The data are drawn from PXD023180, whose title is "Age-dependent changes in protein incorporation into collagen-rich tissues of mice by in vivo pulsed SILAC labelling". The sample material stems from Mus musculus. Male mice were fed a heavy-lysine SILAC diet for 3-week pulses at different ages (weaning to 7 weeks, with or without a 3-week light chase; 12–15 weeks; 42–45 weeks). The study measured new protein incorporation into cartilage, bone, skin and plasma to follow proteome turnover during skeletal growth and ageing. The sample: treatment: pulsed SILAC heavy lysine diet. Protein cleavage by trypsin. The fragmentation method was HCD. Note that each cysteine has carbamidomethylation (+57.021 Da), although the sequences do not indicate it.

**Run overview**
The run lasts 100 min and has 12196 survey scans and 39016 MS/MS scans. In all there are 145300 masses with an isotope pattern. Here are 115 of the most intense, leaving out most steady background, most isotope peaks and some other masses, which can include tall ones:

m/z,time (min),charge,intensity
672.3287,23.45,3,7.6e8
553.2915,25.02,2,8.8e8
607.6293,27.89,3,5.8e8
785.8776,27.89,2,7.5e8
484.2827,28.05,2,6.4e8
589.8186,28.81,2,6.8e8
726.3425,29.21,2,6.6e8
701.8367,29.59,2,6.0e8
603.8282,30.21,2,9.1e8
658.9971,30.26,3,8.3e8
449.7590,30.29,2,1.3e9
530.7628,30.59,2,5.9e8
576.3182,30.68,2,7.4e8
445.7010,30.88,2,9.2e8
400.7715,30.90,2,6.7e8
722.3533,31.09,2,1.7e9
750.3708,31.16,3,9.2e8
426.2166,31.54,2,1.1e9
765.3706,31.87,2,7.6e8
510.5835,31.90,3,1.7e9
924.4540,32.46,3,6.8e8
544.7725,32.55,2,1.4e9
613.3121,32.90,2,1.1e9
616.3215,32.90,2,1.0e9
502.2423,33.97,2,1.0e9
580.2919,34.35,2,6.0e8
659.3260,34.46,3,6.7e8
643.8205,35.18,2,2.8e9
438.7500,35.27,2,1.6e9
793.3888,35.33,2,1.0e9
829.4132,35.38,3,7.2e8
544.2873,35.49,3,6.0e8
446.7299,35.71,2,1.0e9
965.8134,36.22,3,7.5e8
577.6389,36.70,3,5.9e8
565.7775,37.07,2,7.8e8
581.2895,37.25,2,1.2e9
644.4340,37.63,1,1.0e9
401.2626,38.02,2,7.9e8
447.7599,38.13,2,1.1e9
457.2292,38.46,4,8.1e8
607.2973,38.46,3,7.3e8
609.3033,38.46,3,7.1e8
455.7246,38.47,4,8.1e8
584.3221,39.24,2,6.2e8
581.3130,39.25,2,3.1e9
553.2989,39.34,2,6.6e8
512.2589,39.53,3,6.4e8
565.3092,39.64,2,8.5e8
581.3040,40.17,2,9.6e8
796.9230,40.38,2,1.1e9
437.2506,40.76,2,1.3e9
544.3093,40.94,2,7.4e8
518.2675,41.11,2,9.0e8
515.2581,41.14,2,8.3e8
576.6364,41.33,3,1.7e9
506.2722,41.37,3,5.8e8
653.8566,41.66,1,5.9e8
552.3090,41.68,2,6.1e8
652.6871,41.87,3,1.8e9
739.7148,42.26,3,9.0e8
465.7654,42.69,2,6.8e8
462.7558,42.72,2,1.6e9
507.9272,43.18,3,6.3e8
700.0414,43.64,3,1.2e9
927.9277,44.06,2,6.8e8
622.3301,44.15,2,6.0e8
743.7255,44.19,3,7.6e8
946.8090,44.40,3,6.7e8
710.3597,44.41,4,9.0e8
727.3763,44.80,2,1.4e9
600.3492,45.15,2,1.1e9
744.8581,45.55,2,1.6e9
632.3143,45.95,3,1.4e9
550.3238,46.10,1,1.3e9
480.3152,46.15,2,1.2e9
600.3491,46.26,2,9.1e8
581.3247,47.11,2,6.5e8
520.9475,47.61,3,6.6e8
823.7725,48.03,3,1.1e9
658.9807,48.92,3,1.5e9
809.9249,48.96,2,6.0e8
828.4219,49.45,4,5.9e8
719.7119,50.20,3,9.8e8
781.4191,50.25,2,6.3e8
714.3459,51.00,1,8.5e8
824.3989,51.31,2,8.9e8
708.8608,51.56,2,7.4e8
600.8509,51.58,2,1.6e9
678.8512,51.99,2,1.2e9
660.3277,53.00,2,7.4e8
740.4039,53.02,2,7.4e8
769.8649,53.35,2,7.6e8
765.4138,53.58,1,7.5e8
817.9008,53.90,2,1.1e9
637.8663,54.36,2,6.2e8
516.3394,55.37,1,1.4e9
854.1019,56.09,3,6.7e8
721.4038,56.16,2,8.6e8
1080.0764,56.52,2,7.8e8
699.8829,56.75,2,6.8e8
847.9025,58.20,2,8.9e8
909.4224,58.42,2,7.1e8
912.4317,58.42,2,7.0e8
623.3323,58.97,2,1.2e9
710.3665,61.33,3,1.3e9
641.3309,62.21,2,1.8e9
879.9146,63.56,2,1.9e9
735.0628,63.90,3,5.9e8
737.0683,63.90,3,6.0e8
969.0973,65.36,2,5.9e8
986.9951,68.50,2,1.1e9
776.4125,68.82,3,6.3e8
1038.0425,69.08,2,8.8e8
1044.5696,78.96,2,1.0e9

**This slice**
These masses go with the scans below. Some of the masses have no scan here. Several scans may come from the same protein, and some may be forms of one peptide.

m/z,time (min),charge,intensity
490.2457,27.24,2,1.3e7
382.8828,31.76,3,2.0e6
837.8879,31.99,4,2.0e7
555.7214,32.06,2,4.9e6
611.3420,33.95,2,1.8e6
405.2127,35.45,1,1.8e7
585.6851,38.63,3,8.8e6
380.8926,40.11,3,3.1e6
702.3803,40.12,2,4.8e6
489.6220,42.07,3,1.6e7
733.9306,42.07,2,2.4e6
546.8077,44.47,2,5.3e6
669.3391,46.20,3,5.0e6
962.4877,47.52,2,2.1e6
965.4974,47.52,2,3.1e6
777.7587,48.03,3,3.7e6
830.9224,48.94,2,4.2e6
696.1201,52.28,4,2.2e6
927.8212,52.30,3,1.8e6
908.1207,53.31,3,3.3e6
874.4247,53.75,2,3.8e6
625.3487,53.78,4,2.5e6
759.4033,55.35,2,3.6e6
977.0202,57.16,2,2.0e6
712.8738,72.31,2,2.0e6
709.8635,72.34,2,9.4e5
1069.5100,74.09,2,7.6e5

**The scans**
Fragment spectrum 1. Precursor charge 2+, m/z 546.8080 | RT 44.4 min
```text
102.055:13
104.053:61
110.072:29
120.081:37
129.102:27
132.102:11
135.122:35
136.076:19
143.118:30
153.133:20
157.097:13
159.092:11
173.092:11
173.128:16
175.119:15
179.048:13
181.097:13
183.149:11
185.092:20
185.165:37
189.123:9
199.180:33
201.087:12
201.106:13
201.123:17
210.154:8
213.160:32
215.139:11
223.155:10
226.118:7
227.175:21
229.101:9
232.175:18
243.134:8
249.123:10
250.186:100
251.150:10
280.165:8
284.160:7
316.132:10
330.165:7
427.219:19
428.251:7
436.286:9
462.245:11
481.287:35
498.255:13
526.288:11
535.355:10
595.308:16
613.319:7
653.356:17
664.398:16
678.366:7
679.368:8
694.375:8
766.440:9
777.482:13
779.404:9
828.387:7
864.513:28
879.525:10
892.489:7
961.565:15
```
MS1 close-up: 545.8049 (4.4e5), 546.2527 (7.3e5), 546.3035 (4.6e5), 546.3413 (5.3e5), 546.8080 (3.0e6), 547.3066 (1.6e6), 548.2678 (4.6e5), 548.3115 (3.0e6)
Proposed sequence: MPSLEVSVPK[Label:13C(6)], probability 99%
Matched peaks:
m/z 153.133: y1 +K[Label:13C(6)]
m/z 250.186: y2 +P
m/z 436.286: y4 +SV
m/z 535.355: y5 +V
m/z 664.398: y6 +E
m/z 777.482: y7 +L
m/z 864.513: y8 +S
m/z 961.565: y9 +P
m/z 481.287: y9++
m/z 229.101: b2 +MP
m/z 316.132: b3 +S
m/z 135.122: y1-H2O
m/z 232.175: y2-H2O
m/z 201.106: a2
m/z 284.160: int SVP
m/z 330.165: int SLE
m/z 427.219: int PSLE
m/z 526.288: int PSLEV
m/z 613.319: int PSLEVS
m/z 102.055: imm. E
m/z 104.053: imm. M

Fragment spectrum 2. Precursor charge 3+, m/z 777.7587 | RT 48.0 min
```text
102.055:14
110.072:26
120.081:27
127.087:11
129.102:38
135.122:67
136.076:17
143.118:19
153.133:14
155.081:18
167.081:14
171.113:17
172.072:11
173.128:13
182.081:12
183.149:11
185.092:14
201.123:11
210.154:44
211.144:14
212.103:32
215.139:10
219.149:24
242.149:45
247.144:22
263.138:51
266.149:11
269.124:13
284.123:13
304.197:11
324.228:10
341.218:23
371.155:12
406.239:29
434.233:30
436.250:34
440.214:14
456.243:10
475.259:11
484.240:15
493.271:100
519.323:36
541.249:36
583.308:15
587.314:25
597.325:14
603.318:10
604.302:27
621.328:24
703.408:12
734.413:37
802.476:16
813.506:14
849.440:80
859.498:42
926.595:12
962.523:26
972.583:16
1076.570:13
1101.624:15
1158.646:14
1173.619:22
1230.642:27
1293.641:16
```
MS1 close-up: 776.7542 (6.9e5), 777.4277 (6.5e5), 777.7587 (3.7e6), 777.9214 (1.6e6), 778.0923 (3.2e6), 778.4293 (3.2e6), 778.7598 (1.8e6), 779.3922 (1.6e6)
Proposed sequence: IK[Label:13C(6)]GDVPSVGLEGPNIDLQGPEGK[Label:13C(6)], probability 99%
Matched peaks:
m/z 153.133: y1 +K[Label:13C(6)]
m/z 210.154: y2 +G
m/z 436.250: y4 +PE
m/z 493.271: y5 +G
m/z 621.328: y6 +Q
m/z 734.413: y7 +L
m/z 849.440: y8 +D
m/z 962.523: y9 +I
m/z 1076.570: y10 +N
m/z 1173.619: y11 +P
m/z 587.314: y11++
m/z 1230.642: y12 +G
m/z 519.323: b5
m/z 703.408: b7 +PS
m/z 802.476: b8 +V
m/z 859.498: b9 +G
m/z 972.583: b10 +L
m/z 1101.624: b11 +E
m/z 1158.646: b12 +G
m/z 135.122: y1-H2O
m/z 475.259: y5-H2O
m/z 603.318: y6-H2O
m/z 604.302: y6-NH3
m/z 127.087: int GP-CO
m/z 143.118: int GL-CO
m/z 155.081: int GP
m/z 167.081: int PS-H2O
m/z 171.113: int GL
m/z 185.092: int PS
m/z 212.103: int PN
m/z 242.149: int LQ
m/z 269.124: int GPN
m/z 284.123: int EGP
m/z 406.239: int K[Label:13C(6)]GDV
m/z 440.214: int PNID
m/z 456.243: int NIDL
m/z 583.308: int PSVGLE
m/z 102.055: imm. E

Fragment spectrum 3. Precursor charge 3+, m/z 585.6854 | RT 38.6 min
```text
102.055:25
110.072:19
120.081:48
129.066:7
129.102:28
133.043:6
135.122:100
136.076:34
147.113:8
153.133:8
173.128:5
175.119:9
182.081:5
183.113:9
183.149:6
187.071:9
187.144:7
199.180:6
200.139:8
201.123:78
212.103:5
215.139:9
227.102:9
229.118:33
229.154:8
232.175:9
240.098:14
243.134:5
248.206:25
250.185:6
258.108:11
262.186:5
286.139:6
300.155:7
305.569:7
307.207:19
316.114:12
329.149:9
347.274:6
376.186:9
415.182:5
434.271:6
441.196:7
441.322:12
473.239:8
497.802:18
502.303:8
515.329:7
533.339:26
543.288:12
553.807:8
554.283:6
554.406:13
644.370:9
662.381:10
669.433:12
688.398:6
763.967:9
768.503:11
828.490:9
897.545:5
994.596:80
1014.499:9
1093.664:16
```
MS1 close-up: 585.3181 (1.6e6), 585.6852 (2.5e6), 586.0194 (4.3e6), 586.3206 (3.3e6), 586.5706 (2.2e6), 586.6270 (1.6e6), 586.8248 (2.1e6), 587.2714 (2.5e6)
Proposed sequence: VEGEIK[Label:13C(6)]VPEVDIK[Label:13C(6)]GPK[Label:13C(6)], probability 99%
Matched peaks:
m/z 153.133: y1 +K[Label:13C(6)]
m/z 250.185: y2 +P
m/z 307.207: y3 +G
m/z 441.322: y4 +K[Label:13C(6)]
m/z 554.406: y5 +I
m/z 669.433: y6 +D
m/z 768.503: y7 +V
m/z 897.545: y8 +E
m/z 994.596: y9 +P
m/z 497.802: y9++
m/z 1093.664: y10 +V
m/z 763.967: y14++
m/z 828.490: y15++ +E
m/z 229.118: b2 +VE
m/z 286.139: b3 +G
m/z 415.182: b4 +E
m/z 662.381: b6 +IK[Label:13C(6)]
m/z 135.122: y1-H2O
m/z 232.175: y2-H2O
m/z 644.370: b6-H2O
m/z 201.123: a2
m/z 300.155: int GEI
m/z 316.114: int EGE
m/z 347.274: int IK[Label:13C(6)]V
m/z 434.271: int GEIK[Label:13C(6)]
m/z 441.196: int PEVD
m/z 554.283: int PEVDI
m/z 688.398: int PEVDIK[Label:13C(6)]
m/z 102.055: imm. E

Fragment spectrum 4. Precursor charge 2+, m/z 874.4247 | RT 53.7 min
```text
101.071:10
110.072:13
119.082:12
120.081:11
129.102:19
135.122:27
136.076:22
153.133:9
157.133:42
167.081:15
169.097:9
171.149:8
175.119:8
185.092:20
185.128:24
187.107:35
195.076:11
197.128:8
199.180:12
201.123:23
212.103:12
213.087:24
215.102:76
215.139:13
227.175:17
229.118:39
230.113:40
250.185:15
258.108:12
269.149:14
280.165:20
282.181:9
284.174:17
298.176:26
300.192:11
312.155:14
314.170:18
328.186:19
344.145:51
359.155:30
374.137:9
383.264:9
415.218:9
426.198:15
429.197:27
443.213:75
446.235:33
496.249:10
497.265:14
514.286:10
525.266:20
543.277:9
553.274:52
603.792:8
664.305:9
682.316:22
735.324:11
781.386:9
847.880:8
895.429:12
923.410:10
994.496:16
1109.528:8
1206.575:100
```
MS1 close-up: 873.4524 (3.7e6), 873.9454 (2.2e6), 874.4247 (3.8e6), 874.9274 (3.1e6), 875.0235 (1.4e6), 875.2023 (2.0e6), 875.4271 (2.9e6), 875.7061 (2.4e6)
Proposed sequence: VDIDVPDVNVEGPDMK[Label:13C(6)], probability 90%
Matched peaks:
m/z 153.133: y1 +K[Label:13C(6)]
m/z 284.174: y2 +M
m/z 496.249: y4 +PD
m/z 553.274: y5 +G
m/z 682.316: y6 +E
m/z 781.386: y7 +V
m/z 895.429: y8 +N
m/z 994.496: y9 +V
m/z 1109.528: y10 +D
m/z 1206.575: y11 +P
m/z 603.792: y11++
m/z 215.102: b2 +VD
m/z 328.186: b3 +I
m/z 443.213: b4 +D
m/z 135.122: y1-H2O
m/z 664.305: y6-H2O
m/z 187.107: a2
m/z 300.192: a3
m/z 415.218: a4
m/z 312.155: int DVP
m/z 344.145: int DID
m/z 426.198: int PDVN
m/z 525.266: int PDVNV

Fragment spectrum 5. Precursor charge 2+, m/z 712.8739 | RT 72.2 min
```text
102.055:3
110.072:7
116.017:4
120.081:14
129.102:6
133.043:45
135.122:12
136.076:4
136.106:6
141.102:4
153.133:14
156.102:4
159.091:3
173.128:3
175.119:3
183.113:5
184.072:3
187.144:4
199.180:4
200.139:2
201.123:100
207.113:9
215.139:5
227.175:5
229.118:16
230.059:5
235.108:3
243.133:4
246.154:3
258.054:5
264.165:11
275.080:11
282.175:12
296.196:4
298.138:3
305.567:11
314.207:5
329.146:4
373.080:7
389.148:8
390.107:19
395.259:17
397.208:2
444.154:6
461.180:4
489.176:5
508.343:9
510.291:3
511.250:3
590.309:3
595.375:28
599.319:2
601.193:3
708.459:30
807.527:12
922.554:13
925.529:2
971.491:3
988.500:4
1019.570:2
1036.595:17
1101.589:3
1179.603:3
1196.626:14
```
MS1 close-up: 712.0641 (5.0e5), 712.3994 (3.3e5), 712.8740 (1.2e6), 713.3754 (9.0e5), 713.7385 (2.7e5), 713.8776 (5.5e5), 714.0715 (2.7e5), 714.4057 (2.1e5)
Proposed sequence: DICNDVLSLLEK[Label:13C(6)], probability 99%
Matched peaks:
m/z 153.133: y1 +K[Label:13C(6)]
m/z 282.175: y2 +E
m/z 395.259: y3 +L
m/z 508.343: y4 +L
m/z 595.375: y5 +S
m/z 708.459: y6 +L
m/z 807.527: y7 +V
m/z 922.554: y8 +D
m/z 1036.595: y9 +N
m/z 1196.626: y10 +C
m/z 229.118: b2 +DI
m/z 389.148: b3 +C
m/z 135.122: y1-H2O
m/z 136.106: y1-NH3
m/z 264.165: y2-H2O
m/z 1019.570: y9-NH3
m/z 510.291: y9-NH3++
m/z 1179.603: y10-NH3
m/z 590.309: y10-NH3++
m/z 601.193: b5-NH3
m/z 201.123: a2
m/z 199.180: int LL-CO
m/z 215.139: int LE-CO
m/z 227.175: int LL
m/z 243.133: int LE
m/z 275.080: int CN
m/z 296.196: int LSL-H2O
m/z 314.207: int LSL
m/z 329.146: int NDV
m/z 390.107: int CND
m/z 489.176: int CNDV
m/z 102.055: imm. E
m/z 133.043: imm. C(cam)

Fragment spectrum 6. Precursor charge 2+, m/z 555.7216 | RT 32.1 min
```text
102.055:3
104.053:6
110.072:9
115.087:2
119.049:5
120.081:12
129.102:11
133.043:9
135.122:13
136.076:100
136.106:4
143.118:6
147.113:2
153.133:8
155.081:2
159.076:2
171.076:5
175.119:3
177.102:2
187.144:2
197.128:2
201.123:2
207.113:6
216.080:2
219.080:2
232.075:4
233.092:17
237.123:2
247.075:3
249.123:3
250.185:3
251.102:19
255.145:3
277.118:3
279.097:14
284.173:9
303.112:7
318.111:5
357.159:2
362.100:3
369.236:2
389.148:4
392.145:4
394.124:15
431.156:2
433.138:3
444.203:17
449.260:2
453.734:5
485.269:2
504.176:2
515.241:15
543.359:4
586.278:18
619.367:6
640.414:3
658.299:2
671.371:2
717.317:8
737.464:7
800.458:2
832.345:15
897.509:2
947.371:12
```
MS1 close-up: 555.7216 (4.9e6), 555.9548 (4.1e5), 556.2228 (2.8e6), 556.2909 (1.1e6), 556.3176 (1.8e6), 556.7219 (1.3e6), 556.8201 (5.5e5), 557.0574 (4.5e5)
Proposed sequence: YDDMAACMK[Label:13C(6)], probability 99%
Matched peaks:
m/z 153.133: y1 +K[Label:13C(6)]
m/z 284.173: y2 +M
m/z 444.203: y3 +C
m/z 515.241: y4 +A
m/z 586.278: y5 +A
m/z 717.317: y6 +M
m/z 832.345: y7 +D
m/z 947.371: y8 +D
m/z 279.097: b2 +YD
m/z 394.124: b3 +D
m/z 135.122: y1-H2O
m/z 136.106: y1-NH3
m/z 251.102: a2
m/z 219.080: int DM-CO
m/z 232.075: int AC
m/z 247.075: int DM
m/z 303.112: int AAC
m/z 318.111: int DMA
m/z 362.100: int DDM
m/z 389.148: int DMAA
m/z 433.138: int DDMA
m/z 104.053: imm. M
m/z 133.043: imm. C(cam)
m/z 136.076: imm. Y

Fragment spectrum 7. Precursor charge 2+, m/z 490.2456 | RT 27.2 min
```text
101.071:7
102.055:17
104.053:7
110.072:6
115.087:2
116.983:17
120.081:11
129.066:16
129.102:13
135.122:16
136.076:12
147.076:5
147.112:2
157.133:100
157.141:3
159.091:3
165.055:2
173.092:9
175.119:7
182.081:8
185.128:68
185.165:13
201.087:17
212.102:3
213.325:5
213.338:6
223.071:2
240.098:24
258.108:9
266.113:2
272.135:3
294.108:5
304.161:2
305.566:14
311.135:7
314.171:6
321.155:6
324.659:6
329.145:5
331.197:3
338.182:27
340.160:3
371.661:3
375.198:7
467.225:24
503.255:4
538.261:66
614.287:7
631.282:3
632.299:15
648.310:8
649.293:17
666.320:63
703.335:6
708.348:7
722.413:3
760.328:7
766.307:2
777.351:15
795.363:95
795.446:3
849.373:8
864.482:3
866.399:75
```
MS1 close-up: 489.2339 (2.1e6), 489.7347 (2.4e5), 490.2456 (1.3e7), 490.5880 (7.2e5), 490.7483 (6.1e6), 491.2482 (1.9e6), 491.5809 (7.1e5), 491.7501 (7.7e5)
Proposed sequence: LAEQAERY, probability 99%
Matched peaks:
m/z 182.081: y1 +Y
m/z 338.182: y2 +R
m/z 467.225: y3 +E
m/z 538.261: y4 +A
m/z 666.320: y5 +Q
m/z 795.363: y6 +E
m/z 866.399: y7 +A
m/z 185.128: b2 +LA
m/z 314.171: b3 +E
m/z 321.155: y2-NH3
m/z 648.310: y5-H2O
m/z 649.293: y5-NH3
m/z 324.659: y5-H2O++
m/z 777.351: y6-H2O
m/z 849.373: y7-NH3
m/z 157.133: a2
m/z 173.092: int AE-CO
m/z 201.087: int AE
m/z 240.098: int EQ-H2O
m/z 258.108: int EQ
m/z 311.135: int AEQ-H2O
m/z 329.145: int AEQ
m/z 101.071: imm. Q
m/z 102.055: imm. E
m/z 136.076: imm. Y

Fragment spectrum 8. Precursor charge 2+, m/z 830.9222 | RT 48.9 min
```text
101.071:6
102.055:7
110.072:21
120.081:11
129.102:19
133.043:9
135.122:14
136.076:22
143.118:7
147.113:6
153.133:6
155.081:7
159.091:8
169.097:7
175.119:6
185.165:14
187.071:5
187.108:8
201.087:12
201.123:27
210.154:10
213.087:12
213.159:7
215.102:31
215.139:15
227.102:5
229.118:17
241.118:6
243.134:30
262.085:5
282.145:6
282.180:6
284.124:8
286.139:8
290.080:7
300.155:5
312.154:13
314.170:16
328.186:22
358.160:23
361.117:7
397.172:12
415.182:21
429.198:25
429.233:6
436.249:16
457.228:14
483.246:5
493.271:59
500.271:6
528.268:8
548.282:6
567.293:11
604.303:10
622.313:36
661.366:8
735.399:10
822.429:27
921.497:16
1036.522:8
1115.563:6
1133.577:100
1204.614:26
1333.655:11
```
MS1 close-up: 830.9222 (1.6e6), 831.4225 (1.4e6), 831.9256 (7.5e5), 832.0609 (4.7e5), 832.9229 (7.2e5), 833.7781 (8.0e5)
Proposed sequence: VDIEAPDVSIEGPEGK[Label:13C(6)], probability 99%
Matched peaks:
m/z 153.133: y1 +K[Label:13C(6)]
m/z 210.154: y2 +G
m/z 436.249: y4 +PE
m/z 493.271: y5 +G
m/z 622.313: y6 +E
m/z 735.399: y7 +I
m/z 822.429: y8 +S
m/z 921.497: y9 +V
m/z 1036.522: y10 +D
m/z 1133.577: y11 +P
m/z 567.293: y11++
m/z 1204.614: y12 +A
m/z 1333.655: y13 +E
m/z 215.102: b2 +VD
m/z 328.186: b3 +I
m/z 457.228: b4 +E
m/z 528.268: b5 +A
m/z 135.122: y1-H2O
m/z 604.303: y6-H2O
m/z 1115.563: y11-H2O
m/z 187.108: a2
m/z 429.233: a4
m/z 500.271: a5
m/z 155.081: int GP
m/z 169.097: int AP
m/z 187.071: int EG
m/z 201.087: int EA
m/z 201.123: int SI
m/z 213.087: int PD
m/z 215.139: int IE-CO
m/z 227.102: int PE
m/z 229.118: int DI
m/z 243.134: int IE
m/z 282.145: int IEG-H2O
m/z 284.124: int APD
m/z 300.155: int IEG
m/z 312.154: int PDV
m/z 314.170: int IEA
m/z 358.160: int DIE
m/z 429.198: int DIEA
m/z 102.055: imm. E

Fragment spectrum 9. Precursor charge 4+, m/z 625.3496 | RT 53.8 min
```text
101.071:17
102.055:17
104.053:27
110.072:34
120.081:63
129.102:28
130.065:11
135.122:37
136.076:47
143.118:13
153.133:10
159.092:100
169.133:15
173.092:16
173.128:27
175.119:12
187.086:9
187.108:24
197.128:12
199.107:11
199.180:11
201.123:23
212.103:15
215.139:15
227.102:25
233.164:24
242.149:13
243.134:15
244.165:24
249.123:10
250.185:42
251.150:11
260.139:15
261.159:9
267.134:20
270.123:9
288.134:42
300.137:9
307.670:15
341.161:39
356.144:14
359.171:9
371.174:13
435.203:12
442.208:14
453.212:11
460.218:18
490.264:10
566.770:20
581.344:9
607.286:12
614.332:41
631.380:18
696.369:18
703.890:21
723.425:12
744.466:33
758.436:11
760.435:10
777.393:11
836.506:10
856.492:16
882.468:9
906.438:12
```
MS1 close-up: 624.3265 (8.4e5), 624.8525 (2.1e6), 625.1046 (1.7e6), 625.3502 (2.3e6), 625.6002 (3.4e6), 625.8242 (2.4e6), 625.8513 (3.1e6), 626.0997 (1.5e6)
Proposed sequence: LEGPHLSLK[Label:13C(6)]GPGVDLPSVDLSMPK[Label:13C(6)], probability 90%
Matched peaks:
m/z 153.133: y1 +K[Label:13C(6)]
m/z 250.185: y2 +P
m/z 581.344: y5 +LSM
m/z 696.369: y6 +D
m/z 882.468: y8 +SV
m/z 490.264: y9++ +P
m/z 243.134: b2 +LE
m/z 703.890: b14++
m/z 760.435: b15++ +L
m/z 135.122: y1-H2O
m/z 215.139: a2
m/z 102.055: imm. E
m/z 104.053: imm. M
m/z 110.072: imm. H

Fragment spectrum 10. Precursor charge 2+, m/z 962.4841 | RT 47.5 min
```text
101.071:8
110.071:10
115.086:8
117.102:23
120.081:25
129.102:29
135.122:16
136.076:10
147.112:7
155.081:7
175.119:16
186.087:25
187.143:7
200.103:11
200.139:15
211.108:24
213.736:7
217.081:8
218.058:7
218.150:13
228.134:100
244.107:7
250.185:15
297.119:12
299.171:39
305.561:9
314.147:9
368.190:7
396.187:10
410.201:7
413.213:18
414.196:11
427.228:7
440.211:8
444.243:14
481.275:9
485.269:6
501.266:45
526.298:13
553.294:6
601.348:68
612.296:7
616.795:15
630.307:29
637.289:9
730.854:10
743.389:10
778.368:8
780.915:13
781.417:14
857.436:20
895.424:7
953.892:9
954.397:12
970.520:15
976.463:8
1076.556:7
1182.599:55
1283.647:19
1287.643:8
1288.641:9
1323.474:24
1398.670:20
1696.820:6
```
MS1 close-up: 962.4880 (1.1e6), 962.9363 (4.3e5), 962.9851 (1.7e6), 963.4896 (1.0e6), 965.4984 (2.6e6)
Proposed sequence: VQANLDTPDINIEGPEAK, probability 99%
Matched peaks:
m/z 147.112: y1 +K
m/z 218.150: y2 +A
m/z 444.243: y4 +PE
m/z 501.266: y5 +G
m/z 630.307: y6 +E
m/z 743.389: y7 +I
m/z 857.436: y8 +N
m/z 970.520: y9 +I
m/z 1182.599: y11 +PD
m/z 1283.647: y12 +T
m/z 1398.670: y13 +D
m/z 228.134: b2 +VQ
m/z 299.171: b3 +A
m/z 413.213: b4 +N
m/z 526.298: b5 +L
m/z 129.102: y1-H2O
m/z 612.296: y6-H2O
m/z 211.108: b2-NH3
m/z 396.187: b4-NH3
m/z 200.139: a2
m/z 155.081: int GP
m/z 186.087: int AN
m/z 200.103: int QA
m/z 217.081: int DT
m/z 314.147: int QAN
m/z 414.196: int ANLD
m/z 427.228: int QANL
m/z 440.211: int PDIN
m/z 553.294: int PDINI
m/z 101.071: imm. Q

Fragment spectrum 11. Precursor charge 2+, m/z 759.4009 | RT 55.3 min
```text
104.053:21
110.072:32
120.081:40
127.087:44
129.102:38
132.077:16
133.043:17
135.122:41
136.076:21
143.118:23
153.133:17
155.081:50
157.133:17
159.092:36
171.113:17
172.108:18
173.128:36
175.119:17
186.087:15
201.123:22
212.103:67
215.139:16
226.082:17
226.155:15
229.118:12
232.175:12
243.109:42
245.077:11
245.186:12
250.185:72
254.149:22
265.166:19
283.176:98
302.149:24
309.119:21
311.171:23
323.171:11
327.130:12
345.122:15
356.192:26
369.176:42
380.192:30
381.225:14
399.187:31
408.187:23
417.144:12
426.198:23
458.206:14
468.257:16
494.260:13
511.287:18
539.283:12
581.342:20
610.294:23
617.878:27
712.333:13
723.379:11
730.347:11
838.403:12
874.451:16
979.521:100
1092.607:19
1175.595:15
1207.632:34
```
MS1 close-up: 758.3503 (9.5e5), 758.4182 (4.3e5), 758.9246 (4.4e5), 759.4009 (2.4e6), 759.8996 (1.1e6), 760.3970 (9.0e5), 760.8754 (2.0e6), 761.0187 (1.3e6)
Relative to scan 9, this peptide measures about 980.58 Da lighter. Shared peaks include scan 9's y1, y2 and y5.
Proposed sequence: GPGVDLPSVDLSMPK[Label:13C(6)], probability 99%
Matched peaks:
m/z 153.133: y1 +K[Label:13C(6)]
m/z 250.185: y2 +P
m/z 381.225: y3 +M
m/z 468.257: y4 +S
m/z 581.342: y5 +L
m/z 979.521: y9
m/z 1092.607: y10 +L
m/z 1207.632: y11 +D
m/z 155.081: b2 +GP
m/z 212.103: b3 +G
m/z 311.171: b4 +V
m/z 426.198: b5 +D
m/z 539.283: b6 +L
m/z 135.122: y1-H2O
m/z 232.175: y2-H2O
m/z 408.187: b5-H2O
m/z 127.087: a2
m/z 283.176: a4
m/z 511.287: a6
m/z 254.149: int PGV
m/z 369.176: int PGVD
m/z 399.187: int PSVD
m/z 104.053: imm. M

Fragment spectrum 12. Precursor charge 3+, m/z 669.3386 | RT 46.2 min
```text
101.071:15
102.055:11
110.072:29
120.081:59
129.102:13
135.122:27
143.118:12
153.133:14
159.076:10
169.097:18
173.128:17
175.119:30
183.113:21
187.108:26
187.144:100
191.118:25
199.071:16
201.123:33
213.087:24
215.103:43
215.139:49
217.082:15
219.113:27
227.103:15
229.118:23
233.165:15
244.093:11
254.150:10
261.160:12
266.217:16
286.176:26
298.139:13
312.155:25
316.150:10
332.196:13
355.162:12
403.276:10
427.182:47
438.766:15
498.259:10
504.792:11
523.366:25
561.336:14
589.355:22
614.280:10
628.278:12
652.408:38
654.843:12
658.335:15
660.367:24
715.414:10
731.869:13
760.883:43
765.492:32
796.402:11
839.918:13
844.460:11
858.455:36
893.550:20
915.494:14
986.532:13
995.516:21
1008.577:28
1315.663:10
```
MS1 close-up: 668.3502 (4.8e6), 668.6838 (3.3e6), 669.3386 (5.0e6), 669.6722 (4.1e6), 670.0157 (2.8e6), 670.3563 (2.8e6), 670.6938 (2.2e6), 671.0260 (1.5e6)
Proposed sequence: VDISAPDVDVHGPDWHLK[Label:13C(6)], probability 99%
Matched peaks:
m/z 153.133: y1 +K[Label:13C(6)]
m/z 266.217: y2 +L
m/z 403.276: y3 +H
m/z 589.355: y4 +W
m/z 858.455: y7 +GPD
m/z 995.516: y8 +H
m/z 498.259: y8++
m/z 654.843: y11++ +VDV
m/z 760.883: y13++ +PD
m/z 796.402: y14++ +A
m/z 839.918: y15++ +S
m/z 215.103: b2 +VD
m/z 135.122: y1-H2O
m/z 187.108: a2
m/z 298.139: int DIS-H2O
m/z 312.155: int PDV
m/z 316.150: int DIS
m/z 427.182: int PDVD
m/z 110.072: imm. H

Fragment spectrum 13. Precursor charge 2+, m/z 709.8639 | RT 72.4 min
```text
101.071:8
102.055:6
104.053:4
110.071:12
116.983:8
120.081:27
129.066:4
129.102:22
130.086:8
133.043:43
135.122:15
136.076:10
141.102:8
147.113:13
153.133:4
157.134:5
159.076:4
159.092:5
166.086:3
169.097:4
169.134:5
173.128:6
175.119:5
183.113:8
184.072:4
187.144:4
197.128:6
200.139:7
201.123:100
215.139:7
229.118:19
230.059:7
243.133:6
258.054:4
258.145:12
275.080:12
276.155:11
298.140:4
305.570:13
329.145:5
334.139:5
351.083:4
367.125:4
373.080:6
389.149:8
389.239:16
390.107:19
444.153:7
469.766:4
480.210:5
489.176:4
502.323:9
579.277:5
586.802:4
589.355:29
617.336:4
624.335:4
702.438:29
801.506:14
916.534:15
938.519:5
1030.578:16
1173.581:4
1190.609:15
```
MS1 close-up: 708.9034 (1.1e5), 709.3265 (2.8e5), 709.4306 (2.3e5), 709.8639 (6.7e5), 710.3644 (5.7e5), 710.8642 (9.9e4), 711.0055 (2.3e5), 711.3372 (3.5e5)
Relative to scan 5, the neutral mass is about 6.02 Da lighter. Recurring here: that scan's b2 and b3. Moved by the same mass: that scan's y1 to 147.113, y2 to 276.155, y3 to 389.239, y4 to 502.323, y5 to 589.355.
Proposed sequence: DICNDVLSLLEK, probability 99%
Matched peaks:
m/z 147.113: y1 +K
m/z 276.155: y2 +E
m/z 389.239: y3 +L
m/z 502.323: y4 +L
m/z 589.355: y5 +S
m/z 702.438: y6 +L
m/z 801.506: y7 +V
m/z 916.534: y8 +D
m/z 1030.578: y9 +N
m/z 1190.609: y10 +C
m/z 229.118: b2 +DI
m/z 389.149: b3 +C
m/z 129.102: y1-H2O
m/z 130.086: y1-NH3
m/z 258.145: y2-H2O
m/z 1173.581: y10-NH3
m/z 586.802: y10-H2O++
m/z 201.123: a2
m/z 215.139: int LE-CO
m/z 243.133: int LE
m/z 275.080: int CN
m/z 329.145: int NDV
m/z 390.107: int CND
m/z 489.176: int CNDV
m/z 102.055: imm. E
m/z 133.043: imm. C(cam)

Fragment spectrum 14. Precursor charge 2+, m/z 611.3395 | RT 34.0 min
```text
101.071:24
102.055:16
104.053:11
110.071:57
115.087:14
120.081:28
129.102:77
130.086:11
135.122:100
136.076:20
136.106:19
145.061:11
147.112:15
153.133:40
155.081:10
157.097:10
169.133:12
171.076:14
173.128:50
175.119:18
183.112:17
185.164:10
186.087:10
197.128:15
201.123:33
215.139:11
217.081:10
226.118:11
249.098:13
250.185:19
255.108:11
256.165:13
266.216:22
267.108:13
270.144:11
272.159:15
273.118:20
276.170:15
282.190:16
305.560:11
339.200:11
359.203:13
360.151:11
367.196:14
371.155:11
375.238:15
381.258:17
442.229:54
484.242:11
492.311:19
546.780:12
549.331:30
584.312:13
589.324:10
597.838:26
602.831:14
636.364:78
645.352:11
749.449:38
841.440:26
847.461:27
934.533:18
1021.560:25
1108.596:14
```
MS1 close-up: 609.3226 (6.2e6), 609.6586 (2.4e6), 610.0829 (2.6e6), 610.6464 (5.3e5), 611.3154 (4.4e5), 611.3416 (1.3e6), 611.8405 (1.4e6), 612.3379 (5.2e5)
Proposed sequence: LSSGQISGPEIK[Label:13C(6)], probability 99%
Matched peaks:
m/z 153.133: y1 +K[Label:13C(6)]
m/z 266.216: y2 +I
m/z 492.311: y4 +PE
m/z 549.331: y5 +G
m/z 636.364: y6 +S
m/z 749.449: y7 +I
m/z 934.533: y9 +GQ
m/z 1021.560: y10 +S
m/z 1108.596: y11 +S
m/z 201.123: b2 +LS
m/z 135.122: y1-H2O
m/z 136.106: y1-NH3
m/z 183.112: b2-H2O
m/z 270.144: b3-H2O
m/z 173.128: a2
m/z 602.831: precursor-NH3++
m/z 255.108: int SGQ-H2O
m/z 273.118: int SGQ
m/z 360.151: int SSGQ
m/z 371.155: int SGPE
m/z 101.071: imm. Q
m/z 102.055: imm. E

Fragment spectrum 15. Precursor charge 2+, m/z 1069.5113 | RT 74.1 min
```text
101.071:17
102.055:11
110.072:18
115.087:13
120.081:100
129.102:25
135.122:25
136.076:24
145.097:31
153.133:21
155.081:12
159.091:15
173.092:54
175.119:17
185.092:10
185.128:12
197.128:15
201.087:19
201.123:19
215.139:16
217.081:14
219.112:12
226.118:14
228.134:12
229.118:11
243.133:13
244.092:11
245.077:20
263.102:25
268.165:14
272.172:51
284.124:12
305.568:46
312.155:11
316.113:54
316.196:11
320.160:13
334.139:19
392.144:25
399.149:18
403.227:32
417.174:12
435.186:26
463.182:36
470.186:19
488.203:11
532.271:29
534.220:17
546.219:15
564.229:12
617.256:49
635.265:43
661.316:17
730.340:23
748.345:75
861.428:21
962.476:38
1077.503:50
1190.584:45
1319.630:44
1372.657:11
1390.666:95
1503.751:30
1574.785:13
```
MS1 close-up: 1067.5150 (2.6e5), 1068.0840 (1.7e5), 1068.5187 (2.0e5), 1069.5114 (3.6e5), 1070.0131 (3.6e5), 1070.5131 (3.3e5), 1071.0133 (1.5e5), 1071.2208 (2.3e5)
Proposed sequence: TAFDEAIAELDTLSEESYK[Label:13C(6)], probability 99%
Matched peaks:
m/z 153.133: y1 +K[Label:13C(6)]
m/z 316.196: y2 +Y
m/z 403.227: y3 +S
m/z 532.271: y4 +E
m/z 661.316: y5 +E
m/z 861.428: y7 +LS
m/z 962.476: y8 +T
m/z 1077.503: y9 +D
m/z 1190.584: y10 +L
m/z 1319.630: y11 +E
m/z 1503.751: y13 +IA
m/z 1574.785: y14 +A
m/z 173.092: b2 +TA
m/z 320.160: b3 +F
m/z 435.186: b4 +D
m/z 564.229: b5 +E
m/z 635.265: b6 +A
m/z 748.345: b7 +I
m/z 1390.666: b13
m/z 135.122: y1-H2O
m/z 155.081: b2-H2O
m/z 417.174: b4-H2O
m/z 546.219: b5-H2O
m/z 617.256: b6-H2O
m/z 730.340: b7-H2O
m/z 1372.657: b13-H2O
m/z 145.097: a2
m/z 185.128: int AI
m/z 197.128: int TL-H2O
m/z 201.087: int EA
m/z 201.123: int LS
m/z 215.139: int TL
m/z 217.081: int DT
m/z 219.112: int AF
m/z 229.118: int LD
m/z 243.133: int EL
m/z 245.077: int DE
m/z 263.102: int FD
m/z 316.113: int DEA
m/z 334.139: int AFD
m/z 392.144: int FDE
m/z 463.182: int AFDE
m/z 102.055: imm. E
m/z 120.081: imm. F
m/z 136.076: imm. Y

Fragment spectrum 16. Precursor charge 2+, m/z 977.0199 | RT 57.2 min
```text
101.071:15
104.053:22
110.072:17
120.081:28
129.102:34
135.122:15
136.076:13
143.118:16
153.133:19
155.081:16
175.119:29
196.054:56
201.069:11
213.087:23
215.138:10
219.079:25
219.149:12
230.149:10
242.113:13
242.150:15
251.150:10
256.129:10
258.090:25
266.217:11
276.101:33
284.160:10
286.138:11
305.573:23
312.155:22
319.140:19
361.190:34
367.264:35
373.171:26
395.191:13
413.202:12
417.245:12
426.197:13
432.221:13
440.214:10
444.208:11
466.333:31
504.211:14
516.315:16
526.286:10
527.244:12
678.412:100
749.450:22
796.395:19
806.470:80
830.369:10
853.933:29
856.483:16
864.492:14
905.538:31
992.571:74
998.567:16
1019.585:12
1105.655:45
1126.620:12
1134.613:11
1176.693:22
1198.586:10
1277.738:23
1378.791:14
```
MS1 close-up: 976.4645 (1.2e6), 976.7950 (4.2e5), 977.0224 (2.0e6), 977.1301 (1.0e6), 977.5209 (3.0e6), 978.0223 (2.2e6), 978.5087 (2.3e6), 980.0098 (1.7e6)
Proposed sequence: MSGIDATTALSVGAPDVTLK[Label:13C(6)], probability 99%
Matched peaks:
m/z 153.133: y1 +K[Label:13C(6)]
m/z 266.217: y2 +L
m/z 367.264: y3 +T
m/z 466.333: y4 +V
m/z 678.412: y6 +PD
m/z 749.450: y7 +A
m/z 806.470: y8 +G
m/z 905.538: y9 +V
m/z 992.571: y10 +S
m/z 1105.655: y11 +L
m/z 1176.693: y12 +A
m/z 1277.738: y13 +T
m/z 1378.791: y14 +T
m/z 219.079: b2 +MS
m/z 276.101: b3 +G
m/z 504.211: b5 +ID
m/z 135.122: y1-H2O
m/z 201.069: b2-H2O
m/z 258.090: b3-H2O
m/z 830.369: b9-H2O
m/z 213.087: int PD
m/z 215.138: int TL
m/z 286.138: int GID
m/z 312.155: int PDV
m/z 373.171: int SGID
m/z 413.202: int PDVT
m/z 526.286: int PDVTL
m/z 104.053: imm. M

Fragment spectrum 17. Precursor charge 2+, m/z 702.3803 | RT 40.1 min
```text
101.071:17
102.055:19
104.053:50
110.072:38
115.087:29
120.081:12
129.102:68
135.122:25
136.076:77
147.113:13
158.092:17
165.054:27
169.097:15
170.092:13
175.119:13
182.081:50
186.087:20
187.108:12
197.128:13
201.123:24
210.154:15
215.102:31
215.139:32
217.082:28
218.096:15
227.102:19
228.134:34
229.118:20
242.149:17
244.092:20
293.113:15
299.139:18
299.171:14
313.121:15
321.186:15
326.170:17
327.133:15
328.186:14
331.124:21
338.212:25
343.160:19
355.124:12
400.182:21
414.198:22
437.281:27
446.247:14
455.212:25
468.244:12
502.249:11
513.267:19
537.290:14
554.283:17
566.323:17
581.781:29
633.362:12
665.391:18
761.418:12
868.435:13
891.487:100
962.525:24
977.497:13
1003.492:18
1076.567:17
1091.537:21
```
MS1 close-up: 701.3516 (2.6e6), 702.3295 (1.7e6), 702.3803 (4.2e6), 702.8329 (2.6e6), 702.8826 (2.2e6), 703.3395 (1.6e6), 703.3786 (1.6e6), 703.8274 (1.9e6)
Proposed sequence: VDINAPEVEVQGK[Label:13C(6)], probability 99%
Matched peaks:
m/z 210.154: y2 +GK[Label:13C(6)]
m/z 338.212: y3 +Q
m/z 437.281: y4 +V
m/z 566.323: y5 +E
m/z 665.391: y6 +V
m/z 891.487: y8 +PE
m/z 446.247: y8++
m/z 962.525: y9 +A
m/z 1076.567: y10 +N
m/z 215.102: b2 +VD
m/z 328.186: b3 +I
m/z 513.267: b5 +NA
m/z 135.122: y1-H2O
m/z 321.186: y3-NH3
m/z 187.108: a2
m/z 299.171: int INA
m/z 326.170: int PEV
m/z 343.160: int DIN
m/z 414.198: int DINA
m/z 455.212: int PEVE
m/z 554.283: int PEVEV
m/z 101.071: imm. Q
m/z 102.055: imm. E

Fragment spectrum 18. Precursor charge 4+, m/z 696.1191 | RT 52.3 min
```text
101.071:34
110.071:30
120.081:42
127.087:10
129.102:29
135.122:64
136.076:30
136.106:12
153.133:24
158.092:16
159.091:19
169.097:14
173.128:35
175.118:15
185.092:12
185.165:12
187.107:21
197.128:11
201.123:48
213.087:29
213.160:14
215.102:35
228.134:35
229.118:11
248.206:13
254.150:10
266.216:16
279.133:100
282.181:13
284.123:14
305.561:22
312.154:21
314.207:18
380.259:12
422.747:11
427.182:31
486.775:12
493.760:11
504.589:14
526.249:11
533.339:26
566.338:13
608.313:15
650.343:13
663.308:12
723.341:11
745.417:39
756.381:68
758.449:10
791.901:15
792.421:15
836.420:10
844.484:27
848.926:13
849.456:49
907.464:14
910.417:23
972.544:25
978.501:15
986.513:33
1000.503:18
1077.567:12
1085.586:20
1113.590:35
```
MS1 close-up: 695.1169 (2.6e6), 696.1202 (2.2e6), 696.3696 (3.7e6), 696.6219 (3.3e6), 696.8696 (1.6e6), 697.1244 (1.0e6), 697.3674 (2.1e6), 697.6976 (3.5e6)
Proposed sequence: VDIK[Label:13C(6)]APDVQLNAPDVDVHGPEWNLK[Label:13C(6)], probability 99%
Matched peaks:
m/z 153.133: y1 +K[Label:13C(6)]
m/z 266.216: y2 +L
m/z 380.259: y3 +N
m/z 566.338: y4 +W
m/z 849.456: y7 +GPE
m/z 986.513: y8 +H
m/z 493.760: y8++
m/z 1085.586: y9 +V
m/z 650.343: y11++ +VD
m/z 756.381: y13++ +PD
m/z 504.589: y13+++
m/z 791.901: y14++ +A
m/z 848.926: y15++ +N
m/z 215.102: b2 +VD
m/z 533.339: b5 +IK[Label:13C(6)]A
m/z 745.417: b7 +PD
m/z 844.484: b8 +V
m/z 422.747: b8++
m/z 972.544: b9 +Q
m/z 486.775: b9++
m/z 135.122: y1-H2O
m/z 136.106: y1-NH3
m/z 248.206: y2-H2O
m/z 187.107: a2
m/z 284.123: int APD
m/z 312.154: int PDV
m/z 427.182: int PDVD
m/z 526.249: int PDVDV
m/z 663.308: int PDVDVH
m/z 101.071: imm. Q
m/z 110.071: imm. H
m/z 159.091: imm. W

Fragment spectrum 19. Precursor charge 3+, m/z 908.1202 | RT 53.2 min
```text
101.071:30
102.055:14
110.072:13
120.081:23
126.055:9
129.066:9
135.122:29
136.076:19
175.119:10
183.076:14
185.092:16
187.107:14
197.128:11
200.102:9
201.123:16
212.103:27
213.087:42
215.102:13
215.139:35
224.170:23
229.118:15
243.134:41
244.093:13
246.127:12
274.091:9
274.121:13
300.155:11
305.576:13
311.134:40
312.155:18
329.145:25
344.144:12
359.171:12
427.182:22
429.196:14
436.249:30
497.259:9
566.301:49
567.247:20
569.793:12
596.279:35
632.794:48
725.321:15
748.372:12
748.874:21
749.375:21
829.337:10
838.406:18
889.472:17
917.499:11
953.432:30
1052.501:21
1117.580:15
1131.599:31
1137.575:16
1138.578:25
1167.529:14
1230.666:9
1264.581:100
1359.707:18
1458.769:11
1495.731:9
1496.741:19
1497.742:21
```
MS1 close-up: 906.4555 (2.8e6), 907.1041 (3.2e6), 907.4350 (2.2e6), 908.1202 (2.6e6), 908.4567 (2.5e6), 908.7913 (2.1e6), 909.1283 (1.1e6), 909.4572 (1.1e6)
Proposed sequence: LEGELK[Label:13C(6)]GPSVDVEVPDVDLECPDAK[Label:13C(6)], probability 99%
Matched peaks:
m/z 224.170: y2 +AK[Label:13C(6)]
m/z 436.249: y4 +PD
m/z 596.279: y5 +C
m/z 725.321: y6 +E
m/z 838.406: y7 +L
m/z 953.432: y8 +D
m/z 1052.501: y9 +V
m/z 1167.529: y10 +D
m/z 1264.581: y11 +P
m/z 632.794: y11++
m/z 243.134: b2 +LE
m/z 300.155: b3 +G
m/z 429.196: b4 +E
m/z 917.499: b9
m/z 1131.599: b11 +VD
m/z 566.301: b11++
m/z 1230.666: b12 +V
m/z 1359.707: b13 +E
m/z 1458.769: b14 +V
m/z 135.122: y1-H2O
m/z 1138.578: y21-H2O++
m/z 215.139: a2
m/z 185.092: int PS
m/z 187.107: int SV
m/z 197.128: int VP
m/z 201.123: int VE-CO
m/z 213.087: int PD
m/z 215.102: int VD
m/z 229.118: int VE
m/z 312.155: int VPD
m/z 344.144: int DVE
m/z 427.182: int PDVD
m/z 102.055: imm. E

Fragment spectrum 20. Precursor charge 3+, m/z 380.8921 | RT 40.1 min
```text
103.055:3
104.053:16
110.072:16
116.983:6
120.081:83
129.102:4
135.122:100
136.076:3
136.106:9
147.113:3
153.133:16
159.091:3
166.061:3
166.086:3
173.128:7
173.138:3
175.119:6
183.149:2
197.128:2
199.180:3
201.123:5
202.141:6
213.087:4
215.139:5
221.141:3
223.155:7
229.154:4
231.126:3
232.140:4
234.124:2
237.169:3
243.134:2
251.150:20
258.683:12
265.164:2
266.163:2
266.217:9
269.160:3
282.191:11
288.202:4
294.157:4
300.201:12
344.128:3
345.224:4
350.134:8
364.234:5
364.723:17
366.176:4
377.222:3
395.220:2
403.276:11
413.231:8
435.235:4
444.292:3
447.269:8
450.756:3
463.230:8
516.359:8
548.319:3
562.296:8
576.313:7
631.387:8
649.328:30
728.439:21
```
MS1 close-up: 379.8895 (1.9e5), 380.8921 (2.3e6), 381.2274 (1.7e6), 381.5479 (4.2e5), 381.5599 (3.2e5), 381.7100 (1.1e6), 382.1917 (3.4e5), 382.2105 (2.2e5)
Proposed sequence: FK[Label:13C(6)]MPDLHLK[Label:13C(6)], probability 99%
Matched peaks:
m/z 153.133: y1 +K[Label:13C(6)]
m/z 266.217: y2 +L
m/z 403.276: y3 +H
m/z 202.141: y3++
m/z 516.359: y4 +L
m/z 258.683: y4++
m/z 631.387: y5 +D
m/z 728.439: y6 +P
m/z 364.723: y6++
m/z 282.191: b2 +FK[Label:13C(6)]
m/z 413.231: b3 +M
m/z 135.122: y1-H2O
m/z 136.106: y1-NH3
m/z 265.164: b2-NH3
m/z 395.220: b3-H2O
m/z 213.087: int PD
m/z 223.155: int LH-CO
m/z 251.150: int LH
m/z 266.163: int K[Label:13C(6)]M
m/z 344.128: int MPD
m/z 364.234: int LHL
m/z 366.176: int DLH
m/z 463.230: int PDLH
m/z 576.313: int PDLHL
m/z 104.053: imm. M
m/z 110.072: imm. H
m/z 120.081: imm. F

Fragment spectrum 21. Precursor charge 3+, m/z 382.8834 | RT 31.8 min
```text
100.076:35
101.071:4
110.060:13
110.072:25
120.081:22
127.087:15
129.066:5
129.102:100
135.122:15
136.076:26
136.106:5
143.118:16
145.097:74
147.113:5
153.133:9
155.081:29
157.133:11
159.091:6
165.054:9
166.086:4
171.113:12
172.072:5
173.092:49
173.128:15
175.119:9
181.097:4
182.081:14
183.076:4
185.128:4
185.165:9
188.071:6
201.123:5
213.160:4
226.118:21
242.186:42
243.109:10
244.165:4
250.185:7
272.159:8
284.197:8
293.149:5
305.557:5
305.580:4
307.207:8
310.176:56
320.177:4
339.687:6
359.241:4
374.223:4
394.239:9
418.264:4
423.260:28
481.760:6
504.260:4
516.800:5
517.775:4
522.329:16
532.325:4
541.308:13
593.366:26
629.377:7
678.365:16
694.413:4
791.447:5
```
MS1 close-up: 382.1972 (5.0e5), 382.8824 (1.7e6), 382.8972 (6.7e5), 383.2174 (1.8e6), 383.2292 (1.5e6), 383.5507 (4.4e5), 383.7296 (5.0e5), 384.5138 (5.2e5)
Proposed sequence: LAGNLHFSGPK[Label:13C(6)], probability 99%
Matched peaks:
m/z 153.133: y1 +K[Label:13C(6)]
m/z 250.185: y2 +P
m/z 307.207: y3 +G
m/z 394.239: y4 +S
m/z 541.308: y5 +F
m/z 678.365: y6 +H
m/z 339.687: y6++
m/z 791.447: y7 +L
m/z 481.760: y9++ +GN
m/z 185.128: b2 +LA
m/z 135.122: y1-H2O
m/z 136.106: y1-NH3
m/z 157.133: a2
m/z 110.072: imm. H
m/z 120.081: imm. F

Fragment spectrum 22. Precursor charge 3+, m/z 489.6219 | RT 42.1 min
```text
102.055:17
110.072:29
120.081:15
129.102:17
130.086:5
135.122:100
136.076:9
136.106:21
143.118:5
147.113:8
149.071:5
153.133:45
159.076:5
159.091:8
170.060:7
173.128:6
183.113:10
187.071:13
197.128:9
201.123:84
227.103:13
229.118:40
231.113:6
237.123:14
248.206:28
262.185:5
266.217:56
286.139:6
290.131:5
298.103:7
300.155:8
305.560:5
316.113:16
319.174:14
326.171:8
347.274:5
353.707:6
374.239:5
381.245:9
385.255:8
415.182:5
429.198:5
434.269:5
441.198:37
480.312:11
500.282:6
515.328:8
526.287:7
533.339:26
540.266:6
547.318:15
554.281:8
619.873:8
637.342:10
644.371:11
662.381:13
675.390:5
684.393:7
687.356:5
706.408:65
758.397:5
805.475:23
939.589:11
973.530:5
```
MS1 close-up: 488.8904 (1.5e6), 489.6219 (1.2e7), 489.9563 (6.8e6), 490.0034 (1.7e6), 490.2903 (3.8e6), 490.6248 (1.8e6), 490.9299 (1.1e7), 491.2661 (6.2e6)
Relative to scan 3, the neutral mass is about 288.19 Da lighter. Shared peaks include scan 3's b2, b3, b4, b6 and y1. Shifted by that mass, divided by the ion's charge: scan 3's y5 to 266.217 (y2 here), y6 to 381.245 (y3 here), y7 to 480.312 (y4 here), y9 to 706.408 (y6 here), y9++ to 353.707 (y6++ here).
Proposed sequence: VEGEIK[Label:13C(6)]VPEVDIK[Label:13C(6)], probability 99%
Matched peaks:
m/z 153.133: y1 +K[Label:13C(6)]
m/z 266.217: y2 +I
m/z 381.245: y3 +D
m/z 480.312: y4 +V
m/z 706.408: y6 +PE
m/z 353.707: y6++
m/z 805.475: y7 +V
m/z 939.589: y8 +K[Label:13C(6)]
m/z 619.873: y11++ +GEI
m/z 684.393: y12++ +E
m/z 229.118: b2 +VE
m/z 286.139: b3 +G
m/z 415.182: b4 +E
m/z 662.381: b6 +IK[Label:13C(6)]
m/z 135.122: y1-H2O
m/z 136.106: y1-NH3
m/z 248.206: y2-H2O
m/z 675.390: y12-H2O++
m/z 644.371: b6-H2O
m/z 201.123: a2
m/z 159.076: int EG-CO
m/z 187.071: int EG
m/z 197.128: int VP
m/z 227.103: int PE
m/z 298.103: int EGE-H2O
m/z 300.155: int GEI
m/z 316.113: int EGE
m/z 326.171: int VPE
m/z 347.274: int IK[Label:13C(6)]V
m/z 429.198: int EGEI
m/z 434.269: int GEIK[Label:13C(6)]
m/z 441.198: int PEVD
m/z 554.281: int PEVDI
m/z 102.055: imm. E

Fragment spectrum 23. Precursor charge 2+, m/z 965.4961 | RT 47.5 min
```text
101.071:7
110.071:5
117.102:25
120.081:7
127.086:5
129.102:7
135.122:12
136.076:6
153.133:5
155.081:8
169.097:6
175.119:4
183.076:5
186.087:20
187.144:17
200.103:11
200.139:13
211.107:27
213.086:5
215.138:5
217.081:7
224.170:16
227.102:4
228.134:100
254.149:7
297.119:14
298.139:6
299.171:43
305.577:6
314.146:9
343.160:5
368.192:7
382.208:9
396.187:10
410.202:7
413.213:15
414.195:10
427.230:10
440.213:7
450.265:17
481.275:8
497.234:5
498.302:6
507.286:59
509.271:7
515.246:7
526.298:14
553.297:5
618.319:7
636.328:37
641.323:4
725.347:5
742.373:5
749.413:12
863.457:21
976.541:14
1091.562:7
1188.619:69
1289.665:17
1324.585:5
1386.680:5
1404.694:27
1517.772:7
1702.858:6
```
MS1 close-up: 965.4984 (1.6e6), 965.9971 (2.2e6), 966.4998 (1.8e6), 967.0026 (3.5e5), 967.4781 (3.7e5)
Compared with scan 10, this peptide measures about 6.02 Da heavier. The peaks in common include that scan's b2, b3, b4 and b5. Moved by the same mass: that scan's y1 to 153.133, y2 to 224.170, y4 to 450.265, y5 to 507.286, y6 to 636.328.
Proposed sequence: VQANLDTPDINIEGPEAK[Label:13C(6)], probability 99%
Matched peaks:
m/z 153.133: y1 +K[Label:13C(6)]
m/z 224.170: y2 +A
m/z 450.265: y4 +PE
m/z 507.286: y5 +G
m/z 636.328: y6 +E
m/z 749.413: y7 +I
m/z 863.457: y8 +N
m/z 976.541: y9 +I
m/z 1091.562: y10 +D
m/z 1188.619: y11 +P
m/z 1289.665: y12 +T
m/z 1404.694: y13 +D
m/z 1517.772: y14 +L
m/z 1702.858: y16 +AN
m/z 228.134: b2 +VQ
m/z 299.171: b3 +A
m/z 413.213: b4 +N
m/z 526.298: b5 +L
m/z 641.323: b6 +D
m/z 742.373: b7 +T
m/z 135.122: y1-H2O
m/z 618.319: y6-H2O
m/z 1386.680: y13-H2O
m/z 211.107: b2-NH3
m/z 396.187: b4-NH3
m/z 509.271: b5-NH3
m/z 725.347: b7-NH3
m/z 200.139: a2
m/z 498.302: a5
m/z 127.086: int GP-CO
m/z 155.081: int GP
m/z 186.087: int AN
m/z 200.103: int QA
m/z 213.086: int PD
m/z 217.081: int DT
m/z 227.102: int PE
m/z 298.139: int PEA
m/z 314.146: int QAN
m/z 343.160: int NLD
m/z 414.195: int ANLD
m/z 427.230: int QANL
m/z 440.213: int PDIN
m/z 553.297: int PDINI
m/z 101.071: imm. Q

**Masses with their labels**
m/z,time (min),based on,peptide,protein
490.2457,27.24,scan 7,LAEQAERY,Ywhaz (or a close relative)
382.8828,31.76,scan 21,LAGNLHFSGPK[Label:13C(6)],Ahnak
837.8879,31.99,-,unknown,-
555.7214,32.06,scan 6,YDDMAACMK[Label:13C(6)],Ywhaz
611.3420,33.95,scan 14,LSSGQISGPEIK[Label:13C(6)],Ahnak
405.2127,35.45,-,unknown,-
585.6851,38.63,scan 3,VEGEIK[Label:13C(6)]VPEVDIK[Label:13C(6)]GPK[Label:13C(6)],Ahnak
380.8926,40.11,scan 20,FK[Label:13C(6)]MPDLHLK[Label:13C(6)],Ahnak
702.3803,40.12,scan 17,VDINAPEVEVQGK[Label:13C(6)],Ahnak
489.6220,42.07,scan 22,VEGEIK[Label:13C(6)]VPEVDIK[Label:13C(6)],Ahnak
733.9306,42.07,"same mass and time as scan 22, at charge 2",VEGEIK[Label:13C(6)]VPEVDIK[Label:13C(6)],Ahnak
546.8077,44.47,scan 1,MPSLEVSVPK[Label:13C(6)],Ahnak
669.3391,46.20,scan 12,VDISAPDVDVHGPDWHLK[Label:13C(6)],Ahnak
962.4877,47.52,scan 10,VQANLDTPDINIEGPEAK,Ahnak
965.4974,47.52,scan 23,VQANLDTPDINIEGPEAK[Label:13C(6)],Ahnak
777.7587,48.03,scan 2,IK[Label:13C(6)]GDVPSVGLEGPNIDLQGPEGK[Label:13C(6)],Ahnak
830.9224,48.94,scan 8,VDIEAPDVSIEGPEGK[Label:13C(6)],Ahnak
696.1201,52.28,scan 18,VDIK[Label:13C(6)]APDVQLNAPDVDVHGPEWNLK[Label:13C(6)],Ahnak
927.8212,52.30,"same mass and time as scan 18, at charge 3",VDIK[Label:13C(6)]APDVQLNAPDVDVHGPEWNLK[Label:13C(6)],Ahnak
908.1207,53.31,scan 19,LEGELK[Label:13C(6)]GPSVDVEVPDVDLECPDAK[Label:13C(6)],Ahnak
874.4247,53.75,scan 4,VDIDVPDVNVEGPDMK[Label:13C(6)],Ahnak
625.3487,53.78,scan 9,LEGPHLSLK[Label:13C(6)]GPGVDLPSVDLSMPK[Label:13C(6)],Ahnak
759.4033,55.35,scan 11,GPGVDLPSVDLSMPK[Label:13C(6)],Ahnak
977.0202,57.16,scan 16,MSGIDATTALSVGAPDVTLK[Label:13C(6)],Ahnak
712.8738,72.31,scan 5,DICNDVLSLLEK[Label:13C(6)],Ywhaz
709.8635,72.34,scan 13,DICNDVLSLLEK,Ywhaz
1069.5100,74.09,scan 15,TAFDEAIAELDTLSEESYK[Label:13C(6)],Ywhaz

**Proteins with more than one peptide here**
- Scans 1, 2, 3, 4, 8, 9, 10, 11, 12, 14, 16, 17, 18, 19, 20, 21, 22 and 23: 17 peptides of AHNAK nucleoprotein (Ahnak, E9Q616). These scans cover residues 1413-1428, 1992-2016, 2590-2605, 3113-3125, 3177-3201, 4023-4031, 4412-4429, 4594-4609, 4684-4693, 4944-4961, 4988-5010, 5053-5076, 5127-5146, 5286-5297 and 5386-5396 of its 5656 residues.
- Scans 5, 6, 7, 13 and 15: 4 peptides of 14-3-3 protein zeta/delta (Ywhaz, P63101). These scans cover residues 12-27, 92-103 and 194-212 of its 245 residues. 1 of the peptides could also come from a close relative.